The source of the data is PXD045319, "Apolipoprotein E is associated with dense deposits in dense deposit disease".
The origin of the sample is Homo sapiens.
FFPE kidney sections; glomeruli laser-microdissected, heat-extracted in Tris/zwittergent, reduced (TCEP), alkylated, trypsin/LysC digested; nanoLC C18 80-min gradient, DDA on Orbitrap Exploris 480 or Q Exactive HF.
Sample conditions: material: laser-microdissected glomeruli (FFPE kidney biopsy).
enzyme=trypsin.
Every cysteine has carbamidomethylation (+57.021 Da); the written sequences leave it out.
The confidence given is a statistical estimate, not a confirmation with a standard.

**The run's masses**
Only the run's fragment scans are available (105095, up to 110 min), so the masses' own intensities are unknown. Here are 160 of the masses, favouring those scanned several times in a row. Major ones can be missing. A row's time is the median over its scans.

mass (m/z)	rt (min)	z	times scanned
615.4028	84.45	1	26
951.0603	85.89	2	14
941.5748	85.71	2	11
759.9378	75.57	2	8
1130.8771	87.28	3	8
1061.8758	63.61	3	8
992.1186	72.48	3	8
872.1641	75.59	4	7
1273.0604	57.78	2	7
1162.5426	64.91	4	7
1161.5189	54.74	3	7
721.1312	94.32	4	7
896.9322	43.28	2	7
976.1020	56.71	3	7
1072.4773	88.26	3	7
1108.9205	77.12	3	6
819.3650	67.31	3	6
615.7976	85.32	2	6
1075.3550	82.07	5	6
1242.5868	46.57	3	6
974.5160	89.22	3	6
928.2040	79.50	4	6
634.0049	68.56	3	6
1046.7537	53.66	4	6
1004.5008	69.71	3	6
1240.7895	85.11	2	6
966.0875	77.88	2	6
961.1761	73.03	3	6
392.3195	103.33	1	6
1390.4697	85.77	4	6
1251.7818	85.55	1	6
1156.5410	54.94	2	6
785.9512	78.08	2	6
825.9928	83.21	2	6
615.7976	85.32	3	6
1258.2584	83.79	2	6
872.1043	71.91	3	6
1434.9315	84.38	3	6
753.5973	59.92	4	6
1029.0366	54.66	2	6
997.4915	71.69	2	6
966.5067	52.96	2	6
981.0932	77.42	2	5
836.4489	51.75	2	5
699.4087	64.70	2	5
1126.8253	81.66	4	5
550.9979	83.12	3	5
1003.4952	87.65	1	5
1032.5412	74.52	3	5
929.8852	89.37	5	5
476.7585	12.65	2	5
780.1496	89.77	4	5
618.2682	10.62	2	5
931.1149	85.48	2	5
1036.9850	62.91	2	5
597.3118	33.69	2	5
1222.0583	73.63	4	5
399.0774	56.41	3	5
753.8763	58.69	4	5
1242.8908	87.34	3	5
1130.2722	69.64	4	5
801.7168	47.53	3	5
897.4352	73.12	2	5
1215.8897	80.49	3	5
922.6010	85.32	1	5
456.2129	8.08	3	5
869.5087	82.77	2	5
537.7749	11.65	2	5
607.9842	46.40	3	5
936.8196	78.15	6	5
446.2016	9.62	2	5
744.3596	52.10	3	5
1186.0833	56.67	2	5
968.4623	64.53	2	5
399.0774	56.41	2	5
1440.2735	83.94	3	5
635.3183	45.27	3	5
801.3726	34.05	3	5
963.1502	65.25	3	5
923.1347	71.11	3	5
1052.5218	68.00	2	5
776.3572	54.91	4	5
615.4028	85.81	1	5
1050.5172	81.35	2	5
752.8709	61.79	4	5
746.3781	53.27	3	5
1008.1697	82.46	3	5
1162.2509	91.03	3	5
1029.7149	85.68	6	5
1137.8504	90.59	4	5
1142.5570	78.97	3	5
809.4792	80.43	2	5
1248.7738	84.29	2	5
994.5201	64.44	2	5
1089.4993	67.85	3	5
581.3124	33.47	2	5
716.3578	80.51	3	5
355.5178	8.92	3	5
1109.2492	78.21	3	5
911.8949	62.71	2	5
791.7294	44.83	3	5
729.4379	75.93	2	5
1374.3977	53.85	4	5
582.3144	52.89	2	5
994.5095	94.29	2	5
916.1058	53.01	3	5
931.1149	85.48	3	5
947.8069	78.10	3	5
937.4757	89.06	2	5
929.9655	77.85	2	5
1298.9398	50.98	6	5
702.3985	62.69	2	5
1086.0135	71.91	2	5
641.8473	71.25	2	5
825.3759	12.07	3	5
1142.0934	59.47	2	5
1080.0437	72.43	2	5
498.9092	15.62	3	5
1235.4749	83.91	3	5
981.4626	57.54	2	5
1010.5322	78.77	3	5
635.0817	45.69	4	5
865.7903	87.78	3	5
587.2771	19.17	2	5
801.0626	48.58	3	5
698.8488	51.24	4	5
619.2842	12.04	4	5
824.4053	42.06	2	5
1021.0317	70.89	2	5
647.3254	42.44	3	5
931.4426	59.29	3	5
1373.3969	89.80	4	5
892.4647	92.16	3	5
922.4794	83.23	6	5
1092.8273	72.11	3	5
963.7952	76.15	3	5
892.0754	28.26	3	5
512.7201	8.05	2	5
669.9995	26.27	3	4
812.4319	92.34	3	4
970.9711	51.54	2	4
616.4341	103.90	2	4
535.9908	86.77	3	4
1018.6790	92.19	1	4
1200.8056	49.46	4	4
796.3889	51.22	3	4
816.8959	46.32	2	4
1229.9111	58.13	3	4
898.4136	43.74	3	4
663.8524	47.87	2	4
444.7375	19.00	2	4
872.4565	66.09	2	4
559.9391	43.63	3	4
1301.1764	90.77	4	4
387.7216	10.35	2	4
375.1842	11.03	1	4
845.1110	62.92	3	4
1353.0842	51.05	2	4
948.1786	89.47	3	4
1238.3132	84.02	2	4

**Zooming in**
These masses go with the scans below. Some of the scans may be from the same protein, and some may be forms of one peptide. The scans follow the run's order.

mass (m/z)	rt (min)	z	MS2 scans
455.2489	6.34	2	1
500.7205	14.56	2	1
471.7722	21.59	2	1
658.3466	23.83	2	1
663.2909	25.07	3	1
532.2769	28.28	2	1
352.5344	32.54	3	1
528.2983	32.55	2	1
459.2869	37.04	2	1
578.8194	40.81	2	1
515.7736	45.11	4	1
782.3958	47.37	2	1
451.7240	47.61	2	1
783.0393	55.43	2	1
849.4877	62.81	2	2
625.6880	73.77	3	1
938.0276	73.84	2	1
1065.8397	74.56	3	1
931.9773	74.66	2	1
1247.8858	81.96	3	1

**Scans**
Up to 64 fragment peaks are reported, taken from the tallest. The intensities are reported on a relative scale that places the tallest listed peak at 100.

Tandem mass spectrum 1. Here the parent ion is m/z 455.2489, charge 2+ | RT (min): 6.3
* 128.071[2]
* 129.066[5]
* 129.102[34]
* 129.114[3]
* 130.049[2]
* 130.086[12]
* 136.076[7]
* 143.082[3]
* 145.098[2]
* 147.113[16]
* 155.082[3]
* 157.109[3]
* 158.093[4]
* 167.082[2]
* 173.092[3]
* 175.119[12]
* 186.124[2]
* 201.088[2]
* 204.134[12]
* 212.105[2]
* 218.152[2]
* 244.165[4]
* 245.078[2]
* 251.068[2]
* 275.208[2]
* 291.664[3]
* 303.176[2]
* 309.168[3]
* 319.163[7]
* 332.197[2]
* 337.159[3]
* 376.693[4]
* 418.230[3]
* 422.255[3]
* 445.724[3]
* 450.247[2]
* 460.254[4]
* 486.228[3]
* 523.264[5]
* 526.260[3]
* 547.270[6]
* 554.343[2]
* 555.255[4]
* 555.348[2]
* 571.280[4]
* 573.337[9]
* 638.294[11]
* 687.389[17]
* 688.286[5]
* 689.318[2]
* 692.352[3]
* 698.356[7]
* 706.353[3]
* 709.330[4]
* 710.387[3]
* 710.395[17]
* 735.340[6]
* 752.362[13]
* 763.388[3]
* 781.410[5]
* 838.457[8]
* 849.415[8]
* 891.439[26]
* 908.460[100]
Rank 1: AGAHLQGGAK [99%]
Source protein: Glyceraldehyde-3-phosphate dehydrogenase (GAPDH, P04406)
Assignments:
147.113  y1
218.152  y2
332.197  y4
460.254  y5
573.337  y6
710.395  y7
838.457  y9
129.066  b2
337.159  b4
450.247  b5
692.352  b8
763.388  b9
129.102  y1-H2O
130.086  y1-NH3
309.168  a4
422.255  a5

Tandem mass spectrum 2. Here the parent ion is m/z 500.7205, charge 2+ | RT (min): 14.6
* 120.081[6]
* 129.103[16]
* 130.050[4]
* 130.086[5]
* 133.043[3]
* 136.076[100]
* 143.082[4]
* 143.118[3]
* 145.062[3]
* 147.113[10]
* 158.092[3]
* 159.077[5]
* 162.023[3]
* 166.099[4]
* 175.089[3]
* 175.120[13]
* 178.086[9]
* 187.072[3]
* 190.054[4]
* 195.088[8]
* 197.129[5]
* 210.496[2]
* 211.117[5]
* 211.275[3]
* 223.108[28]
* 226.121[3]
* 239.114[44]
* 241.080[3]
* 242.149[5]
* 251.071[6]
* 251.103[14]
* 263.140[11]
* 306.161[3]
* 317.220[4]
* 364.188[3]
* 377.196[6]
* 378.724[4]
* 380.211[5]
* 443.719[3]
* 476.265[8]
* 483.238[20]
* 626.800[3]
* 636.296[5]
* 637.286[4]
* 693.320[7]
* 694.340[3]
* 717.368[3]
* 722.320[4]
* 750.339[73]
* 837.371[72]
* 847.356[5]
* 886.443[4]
Rank 1: YSGGCVAMR [99%]
Source protein: Secretory phospholipase A2 receptor (PLA2R1, Q13018)
Assignments:
175.120  y1
306.161  y2
377.196  y3
476.265  y4
636.296  y5
693.320  y6
750.339  y7
837.371  y8
251.103  b2
158.092  y1-NH3
223.108  a2
145.062  internal-SG
133.043  C(cam) immonium
136.076  Y immonium

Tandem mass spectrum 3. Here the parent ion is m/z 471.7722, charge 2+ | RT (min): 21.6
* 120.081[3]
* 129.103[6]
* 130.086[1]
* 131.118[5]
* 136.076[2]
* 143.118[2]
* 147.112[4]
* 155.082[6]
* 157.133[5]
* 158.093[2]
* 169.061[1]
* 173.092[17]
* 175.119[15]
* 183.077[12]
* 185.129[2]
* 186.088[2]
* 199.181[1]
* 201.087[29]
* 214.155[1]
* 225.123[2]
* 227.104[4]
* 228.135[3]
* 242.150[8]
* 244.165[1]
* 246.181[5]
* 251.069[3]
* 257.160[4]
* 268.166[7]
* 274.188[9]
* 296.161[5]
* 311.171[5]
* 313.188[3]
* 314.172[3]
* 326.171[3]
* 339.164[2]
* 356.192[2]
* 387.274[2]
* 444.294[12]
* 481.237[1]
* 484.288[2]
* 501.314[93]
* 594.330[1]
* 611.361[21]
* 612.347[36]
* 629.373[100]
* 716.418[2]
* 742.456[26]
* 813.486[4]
Rank 1: EAIQGGIVR [99%]
Source protein: Platelet endothelial cell adhesion molecule (PECAM1, P16284)
Assignments:
175.119  y1
274.188  y2
387.274  y3
444.294  y4
501.314  y5
629.373  y6
742.456  y7
201.087  b2
314.172  b3
158.093  y1-NH3
257.160  y2-NH3
484.288  y5-NH3
612.347  y6-NH3
183.077  b2-H2O
296.161  b3-H2O
481.237  b5-H2O
173.092  a2
157.133  internal-AI-CO
185.129  internal-AI
186.088  internal-QG
214.155  internal-IQ-CO
228.135  internal-GGI
242.150  internal-IQ
313.188  internal-AIQ
356.192  internal-IQGG

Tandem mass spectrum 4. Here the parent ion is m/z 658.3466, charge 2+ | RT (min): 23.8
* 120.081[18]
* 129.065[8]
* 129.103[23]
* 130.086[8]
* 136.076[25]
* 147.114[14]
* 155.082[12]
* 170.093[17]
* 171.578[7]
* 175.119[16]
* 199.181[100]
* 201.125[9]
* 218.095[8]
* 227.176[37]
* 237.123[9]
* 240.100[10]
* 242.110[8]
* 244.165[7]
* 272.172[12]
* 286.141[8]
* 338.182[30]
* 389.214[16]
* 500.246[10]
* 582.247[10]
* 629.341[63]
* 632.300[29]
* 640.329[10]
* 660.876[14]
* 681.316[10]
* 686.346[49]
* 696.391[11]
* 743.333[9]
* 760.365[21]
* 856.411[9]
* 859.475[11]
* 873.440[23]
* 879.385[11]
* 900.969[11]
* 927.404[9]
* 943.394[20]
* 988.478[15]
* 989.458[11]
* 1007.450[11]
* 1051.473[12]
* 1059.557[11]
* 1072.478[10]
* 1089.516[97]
Rank 1: LITDLQDQNQK [99%]
Source protein: Kinesin-1 heavy chain (KIF5B, P33176)
Assignments:
147.114  y1
389.214  y3
632.300  y5
760.365  y6
873.440  y7
988.478  y8
1089.516  y9
227.176  b2
129.103  y1-H2O
130.086  y1-NH3
500.246  y4-NH3
743.333  y6-NH3
856.411  y7-NH3
1072.478  y9-NH3
199.181  a2

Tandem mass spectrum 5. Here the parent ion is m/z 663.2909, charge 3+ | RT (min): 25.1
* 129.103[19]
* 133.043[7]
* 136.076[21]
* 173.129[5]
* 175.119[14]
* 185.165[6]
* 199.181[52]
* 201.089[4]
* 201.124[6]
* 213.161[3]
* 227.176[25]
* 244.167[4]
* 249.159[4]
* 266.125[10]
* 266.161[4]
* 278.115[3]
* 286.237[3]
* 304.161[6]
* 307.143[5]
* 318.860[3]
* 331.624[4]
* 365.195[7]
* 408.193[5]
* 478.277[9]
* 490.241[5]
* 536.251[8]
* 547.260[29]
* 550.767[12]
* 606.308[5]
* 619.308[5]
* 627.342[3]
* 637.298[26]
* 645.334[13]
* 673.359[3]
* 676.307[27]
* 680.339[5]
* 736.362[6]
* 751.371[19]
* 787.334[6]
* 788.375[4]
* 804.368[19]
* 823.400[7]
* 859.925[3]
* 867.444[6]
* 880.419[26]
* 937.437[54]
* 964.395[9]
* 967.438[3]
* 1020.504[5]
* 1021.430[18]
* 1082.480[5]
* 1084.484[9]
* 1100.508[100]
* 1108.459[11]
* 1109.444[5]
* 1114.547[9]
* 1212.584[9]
Rank 1: AGHVLSDAESGCQEGWER [99%]
Source protein: Secretory phospholipase A2 receptor (PLA2R1, Q13018)
Assignments:
175.119  y1
304.161  y2
490.241  y3
547.260  y4
676.307  y5
804.368  y6
964.395  y7
1021.430  y8
1108.459  y9
266.125  b3
365.195  b4
478.277  b5
680.339  b7
751.371  b8
880.419  b9
967.438  b10
787.334  y6-NH3
133.043  C(cam) immonium
Probably co-isolated: IIYGGSVTGATCK [z=2] - b2 227.176, y2 307.143, y3 408.193, y5 536.251, y6 637.298, y7 736.362, y8 823.400, y10 937.437, y11 1100.508

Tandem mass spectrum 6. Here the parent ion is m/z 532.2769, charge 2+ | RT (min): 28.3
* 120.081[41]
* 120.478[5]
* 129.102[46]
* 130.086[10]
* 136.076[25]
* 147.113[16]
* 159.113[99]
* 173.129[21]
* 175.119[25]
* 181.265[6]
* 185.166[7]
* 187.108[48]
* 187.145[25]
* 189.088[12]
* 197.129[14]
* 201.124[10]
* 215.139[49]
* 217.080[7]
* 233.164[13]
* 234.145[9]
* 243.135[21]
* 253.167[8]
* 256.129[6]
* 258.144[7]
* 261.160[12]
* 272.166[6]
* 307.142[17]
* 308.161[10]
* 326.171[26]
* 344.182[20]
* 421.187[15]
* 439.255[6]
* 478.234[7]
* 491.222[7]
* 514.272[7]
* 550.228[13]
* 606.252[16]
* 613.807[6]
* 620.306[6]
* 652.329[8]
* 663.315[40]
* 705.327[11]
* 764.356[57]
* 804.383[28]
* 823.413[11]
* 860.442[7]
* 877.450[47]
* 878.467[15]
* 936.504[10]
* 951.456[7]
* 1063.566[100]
Rank 1: SVLTLENCK [99%]
Source protein: Secretory phospholipase A2 receptor (PLA2R1, Q13018)
Assignments:
147.113  y1
307.142  y2
421.187  y3
550.228  y4
663.315  y5
764.356  y6
877.450  y7
187.108  b2
129.102  y1-H2O
130.086  y1-NH3
159.113  a2
326.171  internal-TLE-H2O
344.182  internal-TLE

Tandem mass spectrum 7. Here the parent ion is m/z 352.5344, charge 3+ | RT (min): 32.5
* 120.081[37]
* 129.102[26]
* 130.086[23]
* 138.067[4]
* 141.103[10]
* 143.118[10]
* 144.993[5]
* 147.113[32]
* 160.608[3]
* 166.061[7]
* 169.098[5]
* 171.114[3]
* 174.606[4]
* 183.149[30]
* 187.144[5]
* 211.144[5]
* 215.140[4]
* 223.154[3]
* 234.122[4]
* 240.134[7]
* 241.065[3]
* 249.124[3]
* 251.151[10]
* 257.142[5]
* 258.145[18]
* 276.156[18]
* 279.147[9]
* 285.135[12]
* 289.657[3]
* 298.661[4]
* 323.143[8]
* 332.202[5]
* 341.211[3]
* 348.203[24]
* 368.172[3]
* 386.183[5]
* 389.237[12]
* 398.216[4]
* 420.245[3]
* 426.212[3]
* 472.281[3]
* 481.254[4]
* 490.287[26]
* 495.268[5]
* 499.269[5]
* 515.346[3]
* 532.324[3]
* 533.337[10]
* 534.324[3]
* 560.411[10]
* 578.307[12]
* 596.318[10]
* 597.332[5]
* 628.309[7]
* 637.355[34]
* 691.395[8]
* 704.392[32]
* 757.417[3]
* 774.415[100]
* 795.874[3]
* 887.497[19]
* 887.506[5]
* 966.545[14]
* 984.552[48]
Rank 1: APIHFTIEK [99%]
Source protein: Platelet endothelial cell adhesion molecule (PECAM1, P16284)
Assignments:
147.113  y1
276.156  y2
389.237  y3
490.287  y4
637.355  y5
774.415  y6
887.497  y7
984.552  y8
169.098  b2
129.102  y1-H2O
130.086  y1-NH3
258.145  y2-H2O
472.281  y4-H2O
966.545  y8-H2O
141.103  a2
183.149  internal-PI-CO
187.144  internal-TI-CO
211.144  internal-PI
215.140  internal-TI
223.154  internal-IH-CO
249.124  internal-FT
251.151  internal-IH
257.142  internal-HF-CO
285.135  internal-HF
348.203  internal-PIH
368.172  internal-HFT-H2O
386.183  internal-HFT
398.216  internal-IHF
495.268  internal-PIHF
499.269  internal-IHFT
596.318  internal-PIHFT
120.081  F immonium

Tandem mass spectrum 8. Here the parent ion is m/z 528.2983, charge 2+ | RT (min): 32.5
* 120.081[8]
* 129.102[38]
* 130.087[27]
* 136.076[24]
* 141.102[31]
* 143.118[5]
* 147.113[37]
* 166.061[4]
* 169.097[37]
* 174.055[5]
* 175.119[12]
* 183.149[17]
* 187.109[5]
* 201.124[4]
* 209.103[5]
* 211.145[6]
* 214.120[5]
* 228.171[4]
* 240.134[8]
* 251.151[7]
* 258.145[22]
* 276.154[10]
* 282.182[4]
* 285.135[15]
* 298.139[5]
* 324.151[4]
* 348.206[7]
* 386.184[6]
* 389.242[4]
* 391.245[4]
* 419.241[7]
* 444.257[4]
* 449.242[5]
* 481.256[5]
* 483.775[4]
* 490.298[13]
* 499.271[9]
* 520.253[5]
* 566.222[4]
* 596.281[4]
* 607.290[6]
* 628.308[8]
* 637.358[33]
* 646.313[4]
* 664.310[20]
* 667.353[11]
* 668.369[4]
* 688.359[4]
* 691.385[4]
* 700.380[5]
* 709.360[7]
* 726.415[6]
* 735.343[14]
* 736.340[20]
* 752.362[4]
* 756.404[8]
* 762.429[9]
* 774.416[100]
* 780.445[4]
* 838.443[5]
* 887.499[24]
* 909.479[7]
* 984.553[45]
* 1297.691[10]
Same neutral mass as scan 7, at another charge and at about the same time. Recurring here: that scan's b2, y1, y2, y3, y5, y6, y7 and y8.
Rank 1: APIHFTIEK [99%]
Source protein: Platelet endothelial cell adhesion molecule (PECAM1, P16284)
Assignments:
147.113  y1
276.154  y2
389.242  y3
637.358  y5
774.416  y6
887.499  y7
444.257  y7^2
984.553  y8
169.097  b2
282.182  b3
419.241  b4
667.353  b6
780.445  b7
909.479  b8
129.102  y1-H2O
130.087  y1-NH3
258.145  y2-H2O
756.404  y6-H2O
483.775  y8-H2O^2
762.429  b7-H2O
141.102  a2
391.245  a4
183.149  internal-PI-CO
211.145  internal-PI
251.151  internal-IH
285.135  internal-HF
348.206  internal-PIH
386.184  internal-HFT
499.271  internal-IHFT
120.081  F immonium

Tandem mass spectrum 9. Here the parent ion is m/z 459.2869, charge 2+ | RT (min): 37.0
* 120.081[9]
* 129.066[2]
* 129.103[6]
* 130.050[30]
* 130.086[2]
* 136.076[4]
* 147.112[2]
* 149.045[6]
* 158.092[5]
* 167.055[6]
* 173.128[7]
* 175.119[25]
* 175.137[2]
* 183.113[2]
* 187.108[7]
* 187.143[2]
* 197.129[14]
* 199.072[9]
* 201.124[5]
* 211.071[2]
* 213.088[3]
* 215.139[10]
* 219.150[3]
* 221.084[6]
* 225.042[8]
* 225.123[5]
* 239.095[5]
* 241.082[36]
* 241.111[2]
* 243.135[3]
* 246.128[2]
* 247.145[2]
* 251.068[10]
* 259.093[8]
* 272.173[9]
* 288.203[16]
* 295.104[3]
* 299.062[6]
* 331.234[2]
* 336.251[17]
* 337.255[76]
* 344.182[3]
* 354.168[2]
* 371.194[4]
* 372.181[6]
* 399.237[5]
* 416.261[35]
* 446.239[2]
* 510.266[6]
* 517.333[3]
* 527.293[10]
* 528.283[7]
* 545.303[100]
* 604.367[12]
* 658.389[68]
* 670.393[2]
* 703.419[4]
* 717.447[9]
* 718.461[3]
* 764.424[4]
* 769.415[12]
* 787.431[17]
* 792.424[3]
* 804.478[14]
Rank 1: LSSIEKIK [90%]; LSISEKIK [5%]
The order of two neighbouring residues is in doubt.
Source protein: General transcription factor II-I repeat domain-containing protein 2A (GTF2IRD2, Q86UP8) (or a close relative)
Assignments (top candidate):
147.112  y1
517.333  y4
717.447  y6
804.478  y7
201.124  b2
129.103  y1-H2O
130.086  y1-NH3
183.113  b2-H2O
173.128  a2

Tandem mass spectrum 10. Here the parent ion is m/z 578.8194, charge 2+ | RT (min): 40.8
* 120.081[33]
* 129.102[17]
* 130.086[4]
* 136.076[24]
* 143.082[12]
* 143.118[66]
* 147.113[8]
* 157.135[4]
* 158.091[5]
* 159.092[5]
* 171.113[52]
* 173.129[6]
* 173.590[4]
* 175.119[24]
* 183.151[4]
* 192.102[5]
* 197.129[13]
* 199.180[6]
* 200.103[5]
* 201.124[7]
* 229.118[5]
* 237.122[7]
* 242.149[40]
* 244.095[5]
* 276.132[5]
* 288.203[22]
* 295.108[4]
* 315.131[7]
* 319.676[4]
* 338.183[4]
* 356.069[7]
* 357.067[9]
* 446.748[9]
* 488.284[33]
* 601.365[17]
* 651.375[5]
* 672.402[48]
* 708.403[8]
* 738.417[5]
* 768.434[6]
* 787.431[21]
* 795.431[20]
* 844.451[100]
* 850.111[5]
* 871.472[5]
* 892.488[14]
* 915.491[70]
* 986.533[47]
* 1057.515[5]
Rank 1: GLAAGDAIAEIR [99%]
Source protein: Dual specificity protein phosphatase 23 (DUSP23, Q9BVJ7)
Assignments:
175.119  y1
288.203  y2
488.284  y4
601.365  y5
672.402  y6
787.431  y7
844.451  y8
915.491  y9
986.533  y10
171.113  b2
242.149  b3
158.091  y1-NH3
143.118  a2
143.082  internal-AA
200.103  internal-AAG
244.095  internal-AGD
315.131  internal-AAGD

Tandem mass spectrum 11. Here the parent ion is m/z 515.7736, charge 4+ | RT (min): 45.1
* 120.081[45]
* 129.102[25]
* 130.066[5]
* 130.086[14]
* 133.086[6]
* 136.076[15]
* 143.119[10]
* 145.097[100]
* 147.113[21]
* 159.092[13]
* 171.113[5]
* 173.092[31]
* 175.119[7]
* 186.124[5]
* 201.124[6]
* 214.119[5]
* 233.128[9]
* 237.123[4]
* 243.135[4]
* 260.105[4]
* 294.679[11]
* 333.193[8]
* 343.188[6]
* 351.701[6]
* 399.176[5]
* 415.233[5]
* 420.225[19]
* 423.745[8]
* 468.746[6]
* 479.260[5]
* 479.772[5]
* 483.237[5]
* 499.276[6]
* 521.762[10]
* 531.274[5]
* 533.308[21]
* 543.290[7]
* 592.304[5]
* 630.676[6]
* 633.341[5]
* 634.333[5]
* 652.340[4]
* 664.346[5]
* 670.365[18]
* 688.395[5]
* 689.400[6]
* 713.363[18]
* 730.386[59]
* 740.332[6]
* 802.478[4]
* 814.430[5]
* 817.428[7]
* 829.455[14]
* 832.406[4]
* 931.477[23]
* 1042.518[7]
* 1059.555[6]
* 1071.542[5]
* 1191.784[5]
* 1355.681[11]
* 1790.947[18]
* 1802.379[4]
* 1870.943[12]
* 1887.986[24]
Rank 1: TAPYKNVNIQNFHISWK [99%]
Source protein: Alpha-actinin-1 (ACTN1, P12814)
Assignments:
147.113  y1
333.193  y2
420.225  y3
533.308  y4
670.365  y5
817.428  y6
931.477  y7
814.430  y13^2
543.290  y13^3
1790.947  y14
1887.986  y15
173.092  b2
129.102  y1-H2O
130.086  y1-NH3
1042.518  y8-NH3
521.762  y8-NH3^2
1870.943  y15-NH3
145.097  a2
186.124  internal-NV-CO
201.124  internal-IS
214.119  internal-NV
399.176  internal-NFH
120.081  F immonium
136.076  Y immonium
159.092  W immonium

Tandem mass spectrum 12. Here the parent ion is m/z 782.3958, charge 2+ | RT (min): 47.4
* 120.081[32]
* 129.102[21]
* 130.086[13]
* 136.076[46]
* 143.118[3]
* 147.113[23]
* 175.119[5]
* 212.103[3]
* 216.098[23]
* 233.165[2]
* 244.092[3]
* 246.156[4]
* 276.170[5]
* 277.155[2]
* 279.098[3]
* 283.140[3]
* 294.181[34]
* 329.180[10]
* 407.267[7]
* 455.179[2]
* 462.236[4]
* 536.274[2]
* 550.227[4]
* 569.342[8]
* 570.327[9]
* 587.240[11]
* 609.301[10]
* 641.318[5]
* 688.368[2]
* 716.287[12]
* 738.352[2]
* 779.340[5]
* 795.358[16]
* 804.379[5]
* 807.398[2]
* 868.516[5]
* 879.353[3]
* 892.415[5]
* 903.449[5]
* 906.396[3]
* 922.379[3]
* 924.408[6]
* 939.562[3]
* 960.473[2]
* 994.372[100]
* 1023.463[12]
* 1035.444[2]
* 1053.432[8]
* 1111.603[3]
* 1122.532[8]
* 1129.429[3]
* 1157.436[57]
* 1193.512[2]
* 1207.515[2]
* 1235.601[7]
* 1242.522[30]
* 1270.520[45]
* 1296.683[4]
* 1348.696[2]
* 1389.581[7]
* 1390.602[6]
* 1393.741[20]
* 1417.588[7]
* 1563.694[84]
Rank 1: SQIIVMLTQCNEK [99%]
Source protein: Receptor-type tyrosine-protein phosphatase O (PTPRO, Q16827)
Assignments:
147.113  y1
550.227  y4
779.340  y6
892.415  y7
1023.463  y8
1122.532  y9
1235.601  y10
1348.696  y11
216.098  b2
329.180  b3
129.102  y1-H2O
130.086  y1-NH3
609.301  y10-H2O^2
Probably co-isolated: AFVHWYVGEGM[Oxidation]EEGEFSEAR [z=3] - y1 175.119, y2 246.156, b5 641.318, y7 795.358, b6 804.379, b7 903.449, y8 924.408, b8 960.473

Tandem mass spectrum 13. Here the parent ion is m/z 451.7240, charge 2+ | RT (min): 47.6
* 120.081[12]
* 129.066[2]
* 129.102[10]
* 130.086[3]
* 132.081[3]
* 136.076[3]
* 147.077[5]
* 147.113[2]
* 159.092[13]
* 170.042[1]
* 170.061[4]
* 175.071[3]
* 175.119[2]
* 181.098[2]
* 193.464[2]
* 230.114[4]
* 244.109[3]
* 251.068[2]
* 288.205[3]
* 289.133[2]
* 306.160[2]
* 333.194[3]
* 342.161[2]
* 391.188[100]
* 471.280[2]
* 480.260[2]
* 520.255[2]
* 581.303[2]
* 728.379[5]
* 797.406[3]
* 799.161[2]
Rank 1: SSFTFWK [99%]
Source protein: Secretory phospholipase A2 receptor (PLA2R1, Q13018)
Assignments:
147.113  y1
333.194  y2
480.260  y3
581.303  y4
728.379  y5
175.071  b2
129.102  y1-H2O
130.086  y1-NH3
797.406  y6-H2O
147.077  a2
120.081  F immonium
159.092  W immonium

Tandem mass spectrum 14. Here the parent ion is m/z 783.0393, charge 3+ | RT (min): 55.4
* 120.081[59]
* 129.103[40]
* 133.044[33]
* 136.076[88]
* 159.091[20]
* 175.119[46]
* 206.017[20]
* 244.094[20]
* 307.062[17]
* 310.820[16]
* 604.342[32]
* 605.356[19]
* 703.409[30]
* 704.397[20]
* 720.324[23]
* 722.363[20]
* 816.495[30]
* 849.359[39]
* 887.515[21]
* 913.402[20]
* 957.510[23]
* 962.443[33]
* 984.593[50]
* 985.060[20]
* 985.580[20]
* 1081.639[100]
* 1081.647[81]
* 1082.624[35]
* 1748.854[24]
Rank 1: SFDQASSGYYCPPALVTITNR [90%]
Source protein: Secretory phospholipase A2 receptor (PLA2R1, Q13018)
Assignments:
175.119  y1
604.342  y5
703.409  y6
816.495  y7
984.593  y9
1081.639  y10
244.094  internal-DQ
120.081  F immonium
133.044  C(cam) immonium
136.076  Y immonium

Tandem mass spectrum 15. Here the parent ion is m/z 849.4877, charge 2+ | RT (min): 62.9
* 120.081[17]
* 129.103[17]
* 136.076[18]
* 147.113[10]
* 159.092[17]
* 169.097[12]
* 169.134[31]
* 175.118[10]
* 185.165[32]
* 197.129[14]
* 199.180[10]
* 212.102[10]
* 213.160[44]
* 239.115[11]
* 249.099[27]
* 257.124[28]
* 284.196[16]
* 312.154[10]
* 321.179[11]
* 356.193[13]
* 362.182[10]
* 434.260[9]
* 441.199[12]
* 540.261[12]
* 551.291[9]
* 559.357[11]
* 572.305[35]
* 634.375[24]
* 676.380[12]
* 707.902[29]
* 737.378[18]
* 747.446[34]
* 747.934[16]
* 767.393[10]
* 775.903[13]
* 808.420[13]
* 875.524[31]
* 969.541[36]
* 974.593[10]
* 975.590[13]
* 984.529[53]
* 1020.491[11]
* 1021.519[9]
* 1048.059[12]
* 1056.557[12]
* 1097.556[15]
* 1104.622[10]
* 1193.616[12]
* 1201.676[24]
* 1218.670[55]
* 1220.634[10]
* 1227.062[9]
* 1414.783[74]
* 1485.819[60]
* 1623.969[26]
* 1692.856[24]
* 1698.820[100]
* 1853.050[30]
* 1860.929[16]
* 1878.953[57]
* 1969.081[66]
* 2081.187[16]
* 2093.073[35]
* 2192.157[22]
Rank 1: VIAPVDEVQISILSSK [99%]
Source protein: Platelet endothelial cell adhesion molecule (PECAM1, P16284)
Assignments:
147.113  y1
321.179  y3
434.260  y4
634.375  y6
875.524  y8
974.593  y9
1218.670  y11
1414.783  y13
707.902  y13^2
1485.819  y14
213.160  b2
284.196  b3
129.103  y1-H2O
185.165  a2
312.154  internal-PVD
441.199  internal-PVDE

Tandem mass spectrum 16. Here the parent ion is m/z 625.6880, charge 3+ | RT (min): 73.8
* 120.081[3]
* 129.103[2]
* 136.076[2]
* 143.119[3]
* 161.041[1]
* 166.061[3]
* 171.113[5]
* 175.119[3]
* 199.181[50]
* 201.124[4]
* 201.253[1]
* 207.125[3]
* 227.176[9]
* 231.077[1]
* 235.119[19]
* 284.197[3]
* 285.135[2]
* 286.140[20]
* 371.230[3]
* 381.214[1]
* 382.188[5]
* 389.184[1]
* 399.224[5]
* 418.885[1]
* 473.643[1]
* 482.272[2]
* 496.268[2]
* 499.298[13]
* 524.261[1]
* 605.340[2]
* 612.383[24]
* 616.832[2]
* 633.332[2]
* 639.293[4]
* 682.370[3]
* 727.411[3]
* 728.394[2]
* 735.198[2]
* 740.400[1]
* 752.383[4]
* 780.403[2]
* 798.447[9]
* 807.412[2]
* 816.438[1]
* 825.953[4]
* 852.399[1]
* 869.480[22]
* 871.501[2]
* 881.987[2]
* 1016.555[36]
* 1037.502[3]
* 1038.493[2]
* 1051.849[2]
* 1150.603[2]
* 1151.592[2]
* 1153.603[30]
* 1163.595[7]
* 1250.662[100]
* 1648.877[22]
Rank 1: LIGLDIPHFAADLPLNR [95%]
Source protein: Receptor-type tyrosine-protein phosphatase O (PTPRO, Q16827)
Assignments:
175.119  y1
499.298  y4
612.383  y5
727.411  y6
798.447  y7
869.480  y8
1016.555  y9
1153.603  y10
1250.662  y11
682.370  y12^2
1648.877  y15
227.176  b2
284.197  b3
482.272  y4-NH3
616.832  y11-H2O^2
816.438  y15-NH3^2
199.181  a2
143.119  internal-IG-CO
171.113  internal-IG
207.125  internal-PH-CO
235.119  internal-PH
285.135  internal-HF
286.140  internal-GLD
382.188  internal-PHF
399.224  internal-IGLD
524.261  internal-PHFAA
120.081  F immonium

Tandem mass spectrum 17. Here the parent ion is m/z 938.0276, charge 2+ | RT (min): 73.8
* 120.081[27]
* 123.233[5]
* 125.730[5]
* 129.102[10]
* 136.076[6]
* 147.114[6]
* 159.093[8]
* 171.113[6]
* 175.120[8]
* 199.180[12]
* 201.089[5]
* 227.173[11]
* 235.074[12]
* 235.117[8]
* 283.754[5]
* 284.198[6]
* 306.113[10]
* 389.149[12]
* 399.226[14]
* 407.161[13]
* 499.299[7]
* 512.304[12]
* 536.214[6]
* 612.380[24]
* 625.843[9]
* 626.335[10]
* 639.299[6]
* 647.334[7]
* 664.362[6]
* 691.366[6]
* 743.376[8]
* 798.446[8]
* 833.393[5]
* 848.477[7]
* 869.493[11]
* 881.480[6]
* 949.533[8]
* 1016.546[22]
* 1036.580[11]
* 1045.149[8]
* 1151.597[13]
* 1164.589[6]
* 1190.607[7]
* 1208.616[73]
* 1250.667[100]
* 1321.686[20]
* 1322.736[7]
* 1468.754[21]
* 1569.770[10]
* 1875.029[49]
The same neutral mass as scan 16, in a different charge state and at about the same time. Shared peaks include scan 16's b3, y1, y4, y5, y7, y8, y9 and y11.
Rank 1: LIGLDIPHFAADLPLNR [99%]
Source protein: Receptor-type tyrosine-protein phosphatase O (PTPRO, Q16827)
Assignments:
175.120  y1
499.299  y4
612.380  y5
798.446  y7
869.493  y8
1016.546  y9
1250.667  y11
625.843  y11^2
881.480  y16^2
227.173  b2
284.198  b3
512.304  b5
199.180  a2
399.226  internal-IGLD
120.081  F immonium

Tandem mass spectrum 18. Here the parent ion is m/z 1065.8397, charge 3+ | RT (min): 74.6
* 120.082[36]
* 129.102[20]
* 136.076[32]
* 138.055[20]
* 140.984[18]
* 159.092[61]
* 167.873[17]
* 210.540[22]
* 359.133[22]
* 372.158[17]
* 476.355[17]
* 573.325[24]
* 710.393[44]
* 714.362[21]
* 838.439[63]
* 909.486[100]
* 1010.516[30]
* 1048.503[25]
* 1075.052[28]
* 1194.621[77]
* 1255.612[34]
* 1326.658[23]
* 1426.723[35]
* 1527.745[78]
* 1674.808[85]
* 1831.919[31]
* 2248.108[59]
Rank 1: WGDAGAEYVVESTGVFTTMEK[Formyl]AGAHLQGGAK [40%]; none of these [60%]
Source protein: Glyceraldehyde-3-phosphate dehydrogenase (GAPDH, P04406), if the peptide is right
Assignments:
573.325  y6
710.393  y7
838.439  y9
909.486  y10
1194.621  y12
1426.723  y14
1527.745  y15
1674.808  y16
359.133  b3
129.102  y1-H2O
120.082  F immonium
136.076  Y immonium
159.092  W immonium

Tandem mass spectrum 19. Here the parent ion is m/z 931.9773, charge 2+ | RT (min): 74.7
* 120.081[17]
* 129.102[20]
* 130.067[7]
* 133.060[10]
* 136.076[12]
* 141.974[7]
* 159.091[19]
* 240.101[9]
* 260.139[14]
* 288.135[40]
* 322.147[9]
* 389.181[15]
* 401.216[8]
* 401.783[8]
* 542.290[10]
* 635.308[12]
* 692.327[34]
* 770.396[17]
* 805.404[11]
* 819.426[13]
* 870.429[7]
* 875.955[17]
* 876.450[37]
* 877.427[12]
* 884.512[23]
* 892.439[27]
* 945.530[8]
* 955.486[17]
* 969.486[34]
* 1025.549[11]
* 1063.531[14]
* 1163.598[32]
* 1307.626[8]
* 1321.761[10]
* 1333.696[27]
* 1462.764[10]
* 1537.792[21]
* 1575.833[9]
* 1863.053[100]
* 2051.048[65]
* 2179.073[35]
Rank 1: TWIEGLTGLSIGPDFQ[Deamidated]K [95%]
Source protein: Calponin-2 (CNN2, Q99439)
Assignments:
635.308  y5
692.327  y6
805.404  y7
892.439  y8
1163.598  y11
1333.696  y13
1462.764  y14
1575.833  y15
288.135  b2
401.216  b3
129.102  y1-H2O
260.139  a2
120.081  F immonium
159.091  W immonium

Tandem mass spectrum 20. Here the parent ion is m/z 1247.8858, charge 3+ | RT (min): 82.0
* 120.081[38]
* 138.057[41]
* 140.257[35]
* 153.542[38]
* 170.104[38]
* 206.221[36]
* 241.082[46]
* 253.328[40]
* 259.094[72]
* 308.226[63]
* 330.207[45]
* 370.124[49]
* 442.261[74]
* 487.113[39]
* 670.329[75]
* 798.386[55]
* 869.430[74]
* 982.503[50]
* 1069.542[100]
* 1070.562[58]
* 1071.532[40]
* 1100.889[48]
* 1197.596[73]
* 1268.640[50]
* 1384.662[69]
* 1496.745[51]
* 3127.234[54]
Rank 1: EEEEEEEDDDEEEKAPVTLLDAQSLAQSFFNR [90%]
Source protein: Protein phosphatase 1F (PPM1F, P49593)
Assignments:
670.329  y5
798.386  y6
869.430  y7
982.503  y8
1069.542  y9
1197.596  y10
1268.640  y11
1496.745  y13
259.094  b2
241.082  b2-H2O
370.124  b3-H2O
120.081  F immonium

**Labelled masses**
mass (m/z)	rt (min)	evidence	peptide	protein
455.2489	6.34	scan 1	AGAHLQGGAK	GAPDH
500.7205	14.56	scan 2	YSGGCVAMR	PLA2R1
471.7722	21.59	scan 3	EAIQGGIVR	PECAM1
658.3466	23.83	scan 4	LITDLQDQNQK	KIF5B
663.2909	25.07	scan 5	AGHVLSDAESGCQEGWER	PLA2R1
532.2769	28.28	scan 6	SVLTLENCK	PLA2R1
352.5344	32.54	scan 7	APIHFTIEK	PECAM1
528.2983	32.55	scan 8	APIHFTIEK	PECAM1
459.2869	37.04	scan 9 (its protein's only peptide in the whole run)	LSSIEKIK	GTF2IRD2 (or a close relative) (rests on one peptide)
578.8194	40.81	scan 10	GLAAGDAIAEIR	DUSP23
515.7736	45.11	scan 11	TAPYKNVNIQNFHISWK	ACTN1
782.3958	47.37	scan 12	SQIIVMLTQCNEK	PTPRO
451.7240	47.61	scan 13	SSFTFWK	PLA2R1
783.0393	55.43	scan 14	SFDQASSGYYCPPALVTITNR	PLA2R1
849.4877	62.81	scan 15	VIAPVDEVQISILSSK	PECAM1
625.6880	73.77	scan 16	LIGLDIPHFAADLPLNR	PTPRO
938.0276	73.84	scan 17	LIGLDIPHFAADLPLNR	PTPRO
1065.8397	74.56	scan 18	WGDAGAEYVVESTGVFTTMEK[Formyl]AGAHLQGGAK (only a guess)	GAPDH, if the peptide is right
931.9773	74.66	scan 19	TWIEGLTGLSIGPDFQ[Deamidated]K	CNN2
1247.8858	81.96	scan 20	EEEEEEEDDDEEEKAPVTLLDAQSLAQSFFNR	PPM1F

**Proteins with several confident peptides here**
- Scans 2, 5, 6, 13 and 14: 5 peptides of Secretory phospholipase A2 receptor (PLA2R1, Q13018). These scans cover residues 57-65, 504-521, 535-555, 613-621 and 1193-1199 of its 1463 residues.
- Scans 3, 7, 8 and 15: 3 peptides of Platelet endothelial cell adhesion molecule (PECAM1, P16284). These scans cover residues 141-149, 159-167 and 496-511 of its 738 residues.
- Scans 12, 16 and 17: 2 peptides of Receptor-type tyrosine-protein phosphatase O (PTPRO, Q16827). These scans cover residues 947-963 and 1030-1042 of its 1216 residues.